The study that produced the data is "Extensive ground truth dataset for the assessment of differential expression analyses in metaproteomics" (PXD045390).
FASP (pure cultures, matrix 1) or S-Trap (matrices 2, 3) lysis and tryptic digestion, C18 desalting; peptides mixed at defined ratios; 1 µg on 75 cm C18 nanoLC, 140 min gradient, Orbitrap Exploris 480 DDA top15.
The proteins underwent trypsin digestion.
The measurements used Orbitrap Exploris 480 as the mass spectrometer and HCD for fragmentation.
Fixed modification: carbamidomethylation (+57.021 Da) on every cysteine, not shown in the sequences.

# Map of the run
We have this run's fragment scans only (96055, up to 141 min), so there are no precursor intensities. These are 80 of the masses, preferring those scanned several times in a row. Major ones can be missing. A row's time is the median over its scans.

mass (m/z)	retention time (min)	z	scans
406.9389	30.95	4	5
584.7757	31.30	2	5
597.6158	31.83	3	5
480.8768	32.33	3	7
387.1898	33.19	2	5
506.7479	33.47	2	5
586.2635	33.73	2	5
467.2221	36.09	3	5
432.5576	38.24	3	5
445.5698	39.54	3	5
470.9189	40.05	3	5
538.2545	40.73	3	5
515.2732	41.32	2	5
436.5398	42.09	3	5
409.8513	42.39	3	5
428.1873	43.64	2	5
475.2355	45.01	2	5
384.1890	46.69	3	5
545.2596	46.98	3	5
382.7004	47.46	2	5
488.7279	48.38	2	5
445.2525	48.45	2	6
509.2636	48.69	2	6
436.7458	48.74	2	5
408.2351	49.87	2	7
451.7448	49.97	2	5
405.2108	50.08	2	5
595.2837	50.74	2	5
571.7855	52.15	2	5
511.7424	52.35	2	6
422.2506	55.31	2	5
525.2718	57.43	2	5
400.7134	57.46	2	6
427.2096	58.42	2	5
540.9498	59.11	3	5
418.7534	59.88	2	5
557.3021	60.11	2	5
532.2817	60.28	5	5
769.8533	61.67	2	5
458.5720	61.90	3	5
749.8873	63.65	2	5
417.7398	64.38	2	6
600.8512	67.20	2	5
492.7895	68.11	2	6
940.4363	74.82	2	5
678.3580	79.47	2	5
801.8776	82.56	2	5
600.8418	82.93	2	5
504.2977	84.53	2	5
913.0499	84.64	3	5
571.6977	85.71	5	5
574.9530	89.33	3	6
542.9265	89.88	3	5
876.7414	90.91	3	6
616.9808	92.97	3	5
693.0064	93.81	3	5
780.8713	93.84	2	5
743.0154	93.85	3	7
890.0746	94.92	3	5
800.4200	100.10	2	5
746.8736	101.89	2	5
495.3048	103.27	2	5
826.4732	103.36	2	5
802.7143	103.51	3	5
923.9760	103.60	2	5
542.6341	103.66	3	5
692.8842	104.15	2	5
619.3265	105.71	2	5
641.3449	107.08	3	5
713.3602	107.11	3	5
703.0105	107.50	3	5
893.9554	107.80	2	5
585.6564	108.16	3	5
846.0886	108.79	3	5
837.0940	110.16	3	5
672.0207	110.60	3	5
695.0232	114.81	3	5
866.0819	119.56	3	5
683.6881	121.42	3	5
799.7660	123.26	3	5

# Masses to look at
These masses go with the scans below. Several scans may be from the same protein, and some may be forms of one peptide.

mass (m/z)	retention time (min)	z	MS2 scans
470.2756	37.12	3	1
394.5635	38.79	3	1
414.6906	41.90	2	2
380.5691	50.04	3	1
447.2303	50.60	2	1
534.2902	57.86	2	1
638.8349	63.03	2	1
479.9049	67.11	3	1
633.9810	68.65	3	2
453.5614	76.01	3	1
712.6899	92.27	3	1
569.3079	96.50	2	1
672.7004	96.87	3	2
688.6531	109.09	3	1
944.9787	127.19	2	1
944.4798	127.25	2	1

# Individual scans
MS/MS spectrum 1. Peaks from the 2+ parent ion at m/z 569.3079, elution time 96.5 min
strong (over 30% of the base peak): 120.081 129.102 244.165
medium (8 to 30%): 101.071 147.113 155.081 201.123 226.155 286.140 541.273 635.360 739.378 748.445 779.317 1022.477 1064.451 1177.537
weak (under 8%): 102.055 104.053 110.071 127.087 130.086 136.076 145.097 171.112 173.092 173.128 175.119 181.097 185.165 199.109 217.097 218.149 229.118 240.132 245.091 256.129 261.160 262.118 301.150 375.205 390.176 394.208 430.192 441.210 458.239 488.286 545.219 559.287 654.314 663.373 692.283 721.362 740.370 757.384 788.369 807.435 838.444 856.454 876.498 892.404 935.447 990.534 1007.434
Match: FNQIFLMPK
Match probability: 99%
From: Galactosyltransferase protein (lpsB1, Q1M8M2, Rhizobium johnstonii)
Identified fragments:
m/z 101.071: imm(Q)
m/z 104.053: imm(M)
m/z 120.081: imm(F)
m/z 129.102: y1-H2O+
m/z 130.086: y1-NH3+
m/z 147.113: y1+
m/z 226.155: y2-H2O+
m/z 244.165: y2+
m/z 245.091: b2-NH3+
m/z 261.160: int(IF)
m/z 262.118: b2+
m/z 375.205: y3+
m/z 390.176: b3+
m/z 488.286: y4+
m/z 635.360: y5+
m/z 748.445: y6+
m/z 876.498: y7+
m/z 990.534: y8+
Probable second peptide in the scan: EKGPFPTVLGDISFDEKGDPK, 4+, precursor 569.79. Ions: b5+ 559.287, b7+ 757.384, b8+ 856.454, y8+ 935.447, y9+ 1022.477

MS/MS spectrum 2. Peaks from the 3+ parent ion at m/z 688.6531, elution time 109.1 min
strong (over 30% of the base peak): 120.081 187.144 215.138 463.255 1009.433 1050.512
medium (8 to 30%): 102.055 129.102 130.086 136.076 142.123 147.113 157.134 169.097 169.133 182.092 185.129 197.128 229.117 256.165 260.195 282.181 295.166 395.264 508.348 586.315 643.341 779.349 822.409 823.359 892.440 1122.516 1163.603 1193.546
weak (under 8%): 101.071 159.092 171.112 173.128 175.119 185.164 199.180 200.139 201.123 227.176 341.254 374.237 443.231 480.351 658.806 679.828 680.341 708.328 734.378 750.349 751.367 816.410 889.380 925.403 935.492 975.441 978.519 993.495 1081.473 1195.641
Match: no reliable match

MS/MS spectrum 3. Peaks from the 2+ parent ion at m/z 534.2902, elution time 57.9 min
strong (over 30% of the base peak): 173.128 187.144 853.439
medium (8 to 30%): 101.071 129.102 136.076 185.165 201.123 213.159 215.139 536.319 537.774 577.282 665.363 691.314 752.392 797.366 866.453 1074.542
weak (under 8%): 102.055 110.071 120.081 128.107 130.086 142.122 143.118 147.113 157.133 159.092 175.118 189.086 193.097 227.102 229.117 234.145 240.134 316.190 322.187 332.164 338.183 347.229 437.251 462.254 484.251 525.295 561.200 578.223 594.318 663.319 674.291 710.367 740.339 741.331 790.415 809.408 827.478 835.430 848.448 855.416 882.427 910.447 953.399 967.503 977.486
Match: TITSEVVYR
Match probability: 99%
From: Arc family DNA-binding protein (GR257_23160, A0A7K3VKR3, Rhizobium leguminosarum)
Identified fragments:
m/z 102.055: imm(E)
m/z 136.076: imm(Y)
m/z 175.118: y1+
m/z 187.144: a2+
m/z 189.086: int(TS)
m/z 201.123: int(EV-CO)
m/z 215.139: b2+
m/z 229.117: int(EV)
m/z 316.190: b3+
m/z 338.183: y2+
m/z 437.251: y3+
m/z 536.319: y4+
m/z 665.363: y5+
m/z 752.392: y6+
m/z 835.430: y7-H2O+
m/z 853.439: y7+

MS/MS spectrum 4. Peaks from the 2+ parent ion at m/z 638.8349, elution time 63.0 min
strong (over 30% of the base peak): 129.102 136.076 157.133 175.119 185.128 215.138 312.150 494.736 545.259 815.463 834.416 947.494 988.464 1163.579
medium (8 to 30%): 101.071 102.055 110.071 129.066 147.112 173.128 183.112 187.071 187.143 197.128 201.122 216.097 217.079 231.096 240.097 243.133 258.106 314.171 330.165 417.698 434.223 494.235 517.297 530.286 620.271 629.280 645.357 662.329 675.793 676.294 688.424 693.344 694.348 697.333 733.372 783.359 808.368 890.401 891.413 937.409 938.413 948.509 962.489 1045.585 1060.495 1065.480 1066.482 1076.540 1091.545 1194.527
Match: ISEITAEVTGEK
Match probability: 99%
From: Stress-induced protein (RL0669, Q1MLJ0, Rhizobium johnstonii)
Identified fragments:
m/z 102.055: imm(E)
m/z 129.102: y1-H2O+
m/z 147.112: y1+
m/z 173.128: a2+
m/z 183.112: b2-H2O+
m/z 201.122: b2+
m/z 312.150: b3-H2O+
m/z 330.165: b3+
m/z 434.223: y4+
m/z 662.329: y6+
m/z 733.372: y7+
m/z 834.416: y8+
m/z 947.494: y9+
m/z 1076.540: y10+
m/z 1163.579: y11+
Probable second peptide in the scan: ALEQGGYGAQEDYAFHR, 3+, precursor 637.96. Ions: y1+ 175.119, b2+ 185.128, b3+ 314.171, y5+ 693.344, y6+ 808.368, y7+ 937.409

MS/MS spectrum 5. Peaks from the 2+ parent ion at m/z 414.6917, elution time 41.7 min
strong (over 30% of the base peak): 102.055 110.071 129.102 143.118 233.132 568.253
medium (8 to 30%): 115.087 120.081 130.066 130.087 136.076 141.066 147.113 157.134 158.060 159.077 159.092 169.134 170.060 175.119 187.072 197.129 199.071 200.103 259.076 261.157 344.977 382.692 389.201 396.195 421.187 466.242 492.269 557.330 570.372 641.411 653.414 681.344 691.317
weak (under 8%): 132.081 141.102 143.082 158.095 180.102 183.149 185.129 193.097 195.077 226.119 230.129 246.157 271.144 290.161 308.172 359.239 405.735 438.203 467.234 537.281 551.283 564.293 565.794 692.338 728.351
Match: no peptide assigned

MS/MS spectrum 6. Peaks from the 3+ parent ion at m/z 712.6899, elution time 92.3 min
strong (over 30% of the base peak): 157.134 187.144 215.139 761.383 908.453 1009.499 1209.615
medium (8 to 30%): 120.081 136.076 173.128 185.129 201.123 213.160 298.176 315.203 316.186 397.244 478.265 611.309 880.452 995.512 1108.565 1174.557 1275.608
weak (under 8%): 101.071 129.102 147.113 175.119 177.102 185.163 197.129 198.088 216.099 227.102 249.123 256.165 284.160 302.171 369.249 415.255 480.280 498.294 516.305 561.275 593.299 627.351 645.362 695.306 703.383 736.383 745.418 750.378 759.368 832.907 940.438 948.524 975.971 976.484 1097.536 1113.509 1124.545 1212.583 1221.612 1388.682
Match: ALAGSAFELTYMPAHEAVEK via the M+1 peak
Match probability: 95%
From: Putative glutamine amidotransferase domain-containing protein (pRL90221, Q1M963, Rhizobium johnstonii)
Identified fragments:
m/z 120.081: imm(F)
m/z 129.102: y1-H2O+
m/z 136.076: imm(Y)
m/z 147.113: y1+
m/z 157.134: a2+
m/z 185.129: b2+
m/z 256.165: b3+
m/z 759.368: y13++
m/z 832.907: y14++
m/z 880.452: y8+
m/z 940.438: y17++
m/z 975.971: y18++
m/z 1124.545: b11+
m/z 1174.557: y10+
m/z 1275.608: y11+
m/z 1388.682: y12+

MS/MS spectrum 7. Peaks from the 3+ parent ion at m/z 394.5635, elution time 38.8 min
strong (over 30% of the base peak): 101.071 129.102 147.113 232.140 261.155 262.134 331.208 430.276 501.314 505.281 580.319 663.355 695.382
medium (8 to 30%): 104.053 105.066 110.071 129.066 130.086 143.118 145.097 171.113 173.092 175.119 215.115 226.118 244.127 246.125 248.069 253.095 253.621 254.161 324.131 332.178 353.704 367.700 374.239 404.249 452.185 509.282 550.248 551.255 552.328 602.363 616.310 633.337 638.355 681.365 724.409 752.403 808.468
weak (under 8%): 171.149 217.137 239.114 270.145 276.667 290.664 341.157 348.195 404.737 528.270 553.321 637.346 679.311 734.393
Match: PRPTGATAVVGR
Match probability: 99%
From: Stress-induced protein (RL0669, Q1MLJ0, Rhizobium johnstonii)
Identified fragments:
m/z 175.119: y1+
m/z 215.115: y2-NH3+
m/z 226.118: int(ATA-H2O)
m/z 232.140: y2+
m/z 244.127: int(ATA)
m/z 254.161: b2+
m/z 290.664: b6++
m/z 331.208: y3+
m/z 332.178: b7-H2O++
m/z 367.700: b8-H2O++
m/z 430.276: y4+
m/z 501.314: y5+
m/z 509.282: b5+
m/z 552.328: a6+
m/z 580.319: b6+
m/z 602.363: y6+
m/z 663.355: b7-H2O+
m/z 681.365: b7+
m/z 724.409: a8+
m/z 734.393: b8-H2O+
m/z 752.403: b8+

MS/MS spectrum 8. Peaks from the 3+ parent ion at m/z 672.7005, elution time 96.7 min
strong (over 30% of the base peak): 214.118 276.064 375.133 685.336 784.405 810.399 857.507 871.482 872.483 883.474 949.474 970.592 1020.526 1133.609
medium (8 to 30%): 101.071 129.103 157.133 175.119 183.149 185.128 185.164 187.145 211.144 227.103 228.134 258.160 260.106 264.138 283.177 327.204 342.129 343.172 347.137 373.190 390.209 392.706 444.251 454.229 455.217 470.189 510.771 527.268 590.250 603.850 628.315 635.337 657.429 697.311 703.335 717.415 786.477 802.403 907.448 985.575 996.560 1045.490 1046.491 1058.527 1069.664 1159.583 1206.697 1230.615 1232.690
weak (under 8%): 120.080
Match: LPEDQGGLPLLVVGTHGTGR
Match probability: 98%
From: Putative glutamine amidotransferase domain-containing protein (pRL90221, Q1M963, Rhizobium johnstonii)
Identified fragments:
m/z 101.071: imm(Q)
m/z 175.119: y1+
m/z 183.149: a2+
m/z 211.144: b2+
m/z 227.103: int(PE)
m/z 228.134: int(GGL)
m/z 264.138: y5++
m/z 342.129: int(PED)
m/z 343.172: y7++
m/z 390.209: y4+
m/z 392.706: y8++
m/z 455.217: b4+
m/z 470.189: int(PEDQ)
m/z 527.268: y5+
m/z 603.850: y12++
m/z 628.315: y6+
m/z 685.336: y7+
m/z 697.311: b7+
m/z 717.415: y15++
m/z 784.405: y8+
m/z 810.399: b8+
m/z 883.474: y9+
m/z 907.448: b9+
m/z 996.560: y10+
m/z 1020.526: b10+
m/z 1133.609: b11+
m/z 1206.697: y12+
m/z 1232.690: b12+

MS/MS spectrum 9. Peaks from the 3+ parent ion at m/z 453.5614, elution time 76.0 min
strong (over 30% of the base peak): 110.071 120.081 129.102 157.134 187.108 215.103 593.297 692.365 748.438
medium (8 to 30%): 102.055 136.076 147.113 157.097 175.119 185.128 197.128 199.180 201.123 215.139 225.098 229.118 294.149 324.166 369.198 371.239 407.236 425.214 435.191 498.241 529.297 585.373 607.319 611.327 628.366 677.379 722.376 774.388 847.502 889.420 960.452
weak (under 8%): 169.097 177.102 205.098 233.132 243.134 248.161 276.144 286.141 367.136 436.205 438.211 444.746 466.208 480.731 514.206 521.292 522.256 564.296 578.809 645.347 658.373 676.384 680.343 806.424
Match: GVEIADYIEGHR
Match probability: 99%
From: Choline/ethanolamine kinase--aminoglycoside phosphotransferase (pRL120157, Q1M4V0, Rhizobium johnstonii)
Identified fragments:
m/z 102.055: imm(E)
m/z 110.071: imm(H)
m/z 129.102: a2+
m/z 136.076: imm(Y)
m/z 157.097: b2+
m/z 175.119: y1+
m/z 286.141: b3+
m/z 369.198: y3+
m/z 436.205: y7-H2O++
m/z 480.731: y8++
m/z 498.241: y4+
m/z 611.327: y5+
m/z 774.388: y6+
m/z 889.420: y7+
m/z 960.452: y8+

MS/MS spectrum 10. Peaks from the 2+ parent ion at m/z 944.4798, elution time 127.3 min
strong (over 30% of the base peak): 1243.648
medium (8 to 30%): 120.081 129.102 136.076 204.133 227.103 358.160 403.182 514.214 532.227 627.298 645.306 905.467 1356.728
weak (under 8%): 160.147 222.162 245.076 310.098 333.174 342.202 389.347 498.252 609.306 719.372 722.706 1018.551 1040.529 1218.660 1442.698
Match: SSLDELPQLWCILEGK
Match probability: 50%
Other candidates: SSLDELPQLWCIIEGK (50%)
I/L variants: identical fragment masses.
From: Galactosyltransferase protein (lpsB1, Q1M8M2, Rhizobium johnstonii)
Identified fragments, taking the likeliest candidate:
m/z 129.102: y1-H2O+
m/z 204.133: y2+
m/z 245.076: int(DE)
m/z 333.174: y3+
m/z 358.160: int(LDE)
m/z 403.182: b4+
m/z 514.214: b5-H2O+
m/z 532.227: b5+
m/z 627.298: b6-H2O+
m/z 645.306: b6+
m/z 719.372: y6+
m/z 905.467: y7+
m/z 1018.551: y8+
m/z 1243.648: y10+
m/z 1356.728: y11+
m/z 1442.698: b12+

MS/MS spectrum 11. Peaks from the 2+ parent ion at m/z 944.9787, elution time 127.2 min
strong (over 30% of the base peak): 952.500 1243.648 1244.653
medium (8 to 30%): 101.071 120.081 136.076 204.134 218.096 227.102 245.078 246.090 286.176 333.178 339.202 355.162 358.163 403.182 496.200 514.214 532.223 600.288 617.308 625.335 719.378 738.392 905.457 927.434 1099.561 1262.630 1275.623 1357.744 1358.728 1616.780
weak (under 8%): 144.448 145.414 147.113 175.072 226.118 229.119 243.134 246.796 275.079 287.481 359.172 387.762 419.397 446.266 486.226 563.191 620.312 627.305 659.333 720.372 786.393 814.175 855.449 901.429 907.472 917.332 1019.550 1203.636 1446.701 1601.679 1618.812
Match: SSLDELPQLWCILEGK via the M+1 peak
Match probability: 45%
Other candidates: SSLDELPQLWCIIEGK via the M+1 peak (45%)
I/L variants: identical fragment masses.
From: Galactosyltransferase protein (lpsB1, Q1M8M2, Rhizobium johnstonii)
Identified fragments, taking the likeliest candidate:
m/z 101.071: imm(Q)
m/z 147.113: y1+
m/z 175.072: b2+
m/z 204.134: y2+
m/z 333.178: y3+
m/z 339.202: int(LPQ)
m/z 358.163: int(LDE)
m/z 403.182: b4+
m/z 446.266: y4+
m/z 514.214: b5-H2O+
m/z 532.223: b5+
m/z 627.305: b6-H2O+
m/z 719.378: y6+
m/z 905.457: y7+
m/z 1243.648: y10+
m/z 1244.653: y10+ iso1

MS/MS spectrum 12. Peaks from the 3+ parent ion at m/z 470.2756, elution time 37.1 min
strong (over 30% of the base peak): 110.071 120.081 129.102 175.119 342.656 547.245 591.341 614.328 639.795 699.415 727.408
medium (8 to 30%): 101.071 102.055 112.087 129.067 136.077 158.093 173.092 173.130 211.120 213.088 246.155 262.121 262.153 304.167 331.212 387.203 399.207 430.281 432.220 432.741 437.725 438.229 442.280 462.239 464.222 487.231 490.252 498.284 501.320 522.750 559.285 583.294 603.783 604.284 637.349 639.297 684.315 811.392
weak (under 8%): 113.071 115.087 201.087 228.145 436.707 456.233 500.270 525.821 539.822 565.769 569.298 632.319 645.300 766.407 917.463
Compared with scan 7, this peptide measures about 227.14 Da heavier. Recurring here: that scan's y1+, y3+, y4+ and y5+.
Match: ARPRPTGATAVVGR
Match probability: 85%
Other candidates: other (15%)
From: Stress-induced protein (RL0669, Q1MLJ0, Rhizobium johnstonii)
Identified fragments:
m/z 112.087: imm(R-NH3)
m/z 158.093: y1-NH3+
m/z 175.119: y1+
m/z 211.120: b2-NH3+
m/z 228.145: b2+
m/z 331.212: y3+
m/z 430.281: y4+
m/z 501.320: y5+
m/z 591.341: y12++

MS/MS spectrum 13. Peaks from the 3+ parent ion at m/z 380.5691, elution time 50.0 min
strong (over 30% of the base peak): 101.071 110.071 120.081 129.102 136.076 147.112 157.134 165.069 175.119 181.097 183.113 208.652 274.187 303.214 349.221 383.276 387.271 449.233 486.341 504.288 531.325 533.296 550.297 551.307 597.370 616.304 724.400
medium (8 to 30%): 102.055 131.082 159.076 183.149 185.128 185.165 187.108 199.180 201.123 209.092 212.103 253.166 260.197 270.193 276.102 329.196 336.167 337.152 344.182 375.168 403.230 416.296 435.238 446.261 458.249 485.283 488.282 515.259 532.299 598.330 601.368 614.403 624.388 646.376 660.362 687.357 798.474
Match: LRIPEDLKR
Match probability: 99%
From: Arc family DNA-binding protein (GR257_23160, A0A7K3VKR3, Rhizobium leguminosarum)
Identified fragments:
m/z 102.055: imm(E)
m/z 175.119: y1+
m/z 208.652: y3++
m/z 253.166: b2-NH3+
m/z 270.193: b2+
m/z 303.214: y2+
m/z 383.276: b3+
m/z 416.296: y3+
m/z 531.325: y4+
m/z 660.362: y5+
m/z 724.400: b6+

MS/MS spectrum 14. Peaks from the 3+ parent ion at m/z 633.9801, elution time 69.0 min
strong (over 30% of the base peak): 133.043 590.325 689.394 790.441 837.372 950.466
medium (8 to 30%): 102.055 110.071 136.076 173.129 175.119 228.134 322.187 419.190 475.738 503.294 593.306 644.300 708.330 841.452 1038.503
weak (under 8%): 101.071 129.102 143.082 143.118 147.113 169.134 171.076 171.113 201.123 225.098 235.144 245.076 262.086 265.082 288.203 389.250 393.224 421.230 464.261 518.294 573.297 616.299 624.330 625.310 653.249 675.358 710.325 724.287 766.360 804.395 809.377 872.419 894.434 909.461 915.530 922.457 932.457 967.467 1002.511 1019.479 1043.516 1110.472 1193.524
Match: IAHAAEDEICTVSNTIR
Match probability: 99%
From: Stress-induced protein (RL0669, Q1MLJ0, Rhizobium johnstonii)
Identified fragments:
m/z 102.055: imm(E)
m/z 110.071: imm(H)
m/z 133.043: imm(C(cam))
m/z 143.082: int(AA)
m/z 173.129: int(TV-CO)
m/z 175.119: y1+
m/z 201.123: int(TV)
m/z 245.076: int(ED)
m/z 262.086: int(CT)
m/z 288.203: y2+
m/z 322.187: b3+
m/z 389.250: y3+
m/z 393.224: b4+
m/z 419.190: b8++
m/z 464.261: b5+
m/z 503.294: y4+
m/z 573.297: y5-NH3+
m/z 590.325: y5+
m/z 593.306: b6+
m/z 689.394: y6+
m/z 708.330: b7+
m/z 710.325: y12-NH3++
m/z 790.441: y7+
m/z 809.377: a8+
m/z 837.372: b8+
m/z 922.457: a9+
m/z 950.466: b9+
m/z 1193.524: b11-H2O+

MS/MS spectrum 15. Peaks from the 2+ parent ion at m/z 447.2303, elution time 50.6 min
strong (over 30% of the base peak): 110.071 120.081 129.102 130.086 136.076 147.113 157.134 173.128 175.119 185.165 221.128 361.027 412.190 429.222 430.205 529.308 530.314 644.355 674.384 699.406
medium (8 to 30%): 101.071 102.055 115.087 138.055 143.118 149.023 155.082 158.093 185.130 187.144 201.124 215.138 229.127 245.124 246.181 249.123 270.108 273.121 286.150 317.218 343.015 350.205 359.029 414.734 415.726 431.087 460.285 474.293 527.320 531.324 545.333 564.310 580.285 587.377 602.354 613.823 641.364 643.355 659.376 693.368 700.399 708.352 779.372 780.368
Match: unassigned

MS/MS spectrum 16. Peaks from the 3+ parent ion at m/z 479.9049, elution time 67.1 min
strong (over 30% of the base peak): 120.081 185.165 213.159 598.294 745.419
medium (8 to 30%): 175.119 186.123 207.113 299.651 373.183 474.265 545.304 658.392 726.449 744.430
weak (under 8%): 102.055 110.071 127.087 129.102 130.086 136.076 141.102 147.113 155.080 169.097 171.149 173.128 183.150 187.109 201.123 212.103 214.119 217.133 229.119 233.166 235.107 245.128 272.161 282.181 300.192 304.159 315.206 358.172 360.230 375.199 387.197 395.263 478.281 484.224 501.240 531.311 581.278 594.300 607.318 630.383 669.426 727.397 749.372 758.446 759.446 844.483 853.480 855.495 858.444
Match: no peptide assigned
Several fragments fit a peptide of similar m/z: LVSLAVAER, 2+, precursor 479.29. Ions: y1+ 175.119, b2+ 213.159, b3+ 300.192, y2+ 304.159, y3+ 375.199, y4+ 474.265, y5+ 545.304, y6+ 658.392, y7+ 745.419, y8+ 844.483

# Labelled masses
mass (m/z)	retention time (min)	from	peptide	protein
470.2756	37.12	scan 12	ARPRPTGATAVVGR	Stress-induced protein (Q1MLJ0)
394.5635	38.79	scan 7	PRPTGATAVVGR	Stress-induced protein (Q1MLJ0)
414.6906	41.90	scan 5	unassigned	-
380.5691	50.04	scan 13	LRIPEDLKR	Arc family DNA-binding protein (A0A7K3VKR3)
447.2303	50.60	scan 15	unassigned	-
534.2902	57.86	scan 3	TITSEVVYR	Arc family DNA-binding protein (A0A7K3VKR3)
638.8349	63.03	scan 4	ISEITAEVTGEK	Stress-induced protein (Q1MLJ0)
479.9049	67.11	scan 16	unassigned	-
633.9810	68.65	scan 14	IAHAAEDEICTVSNTIR	Stress-induced protein (Q1MLJ0)
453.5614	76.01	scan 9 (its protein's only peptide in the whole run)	GVEIADYIEGHR	Choline/ethanolamine kinase--aminoglycoside phosphotransferase (Q1M4V0) (rests on one peptide)
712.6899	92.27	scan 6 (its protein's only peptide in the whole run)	ALAGSAFELTYMPAHEAVEK via the M+1 peak	Putative glutamine amidotransferase domain-containing protein (Q1M963) (rests on one peptide)
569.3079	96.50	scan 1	FNQIFLMPK	lpsB1
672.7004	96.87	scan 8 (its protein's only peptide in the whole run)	LPEDQGGLPLLVVGTHGTGR	Putative glutamine amidotransferase domain-containing protein (Q1M963) (rests on one peptide)
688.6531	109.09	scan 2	unassigned	-
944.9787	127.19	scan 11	SSLDELPQLWCILEGK via the M+1 peak (I or L uncertain)	lpsB1
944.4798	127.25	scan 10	SSLDELPQLWCILEGK (I or L uncertain)	lpsB1

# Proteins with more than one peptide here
- Scans 1, 10 and 11: 2 peptides of Galactosyltransferase protein (lpsB1, Q1M8M2, Rhizobium johnstonii). These scans cover residues 185-193 and 226-241 of its 325 residues.
- Scans 3 and 13: 2 peptides of Arc family DNA-binding protein (GR257_23160, A0A7K3VKR3, Rhizobium leguminosarum). These scans cover residues 10-18 and 30-38 of its 85 residues.
- Scans 4, 7, 12 and 14: 4 peptides of Stress-induced protein (RL0669, Q1MLJ0, Rhizobium johnstonii). These scans cover residues 6-19, 75-86 and 115-131 of its 142 residues.
- Scans 6 and 8: 2 peptides of Putative glutamine amidotransferase domain-containing protein (pRL90221, Q1M963, Rhizobium johnstonii). These scans cover residues 40-59 and 199-218 of its 257 residues.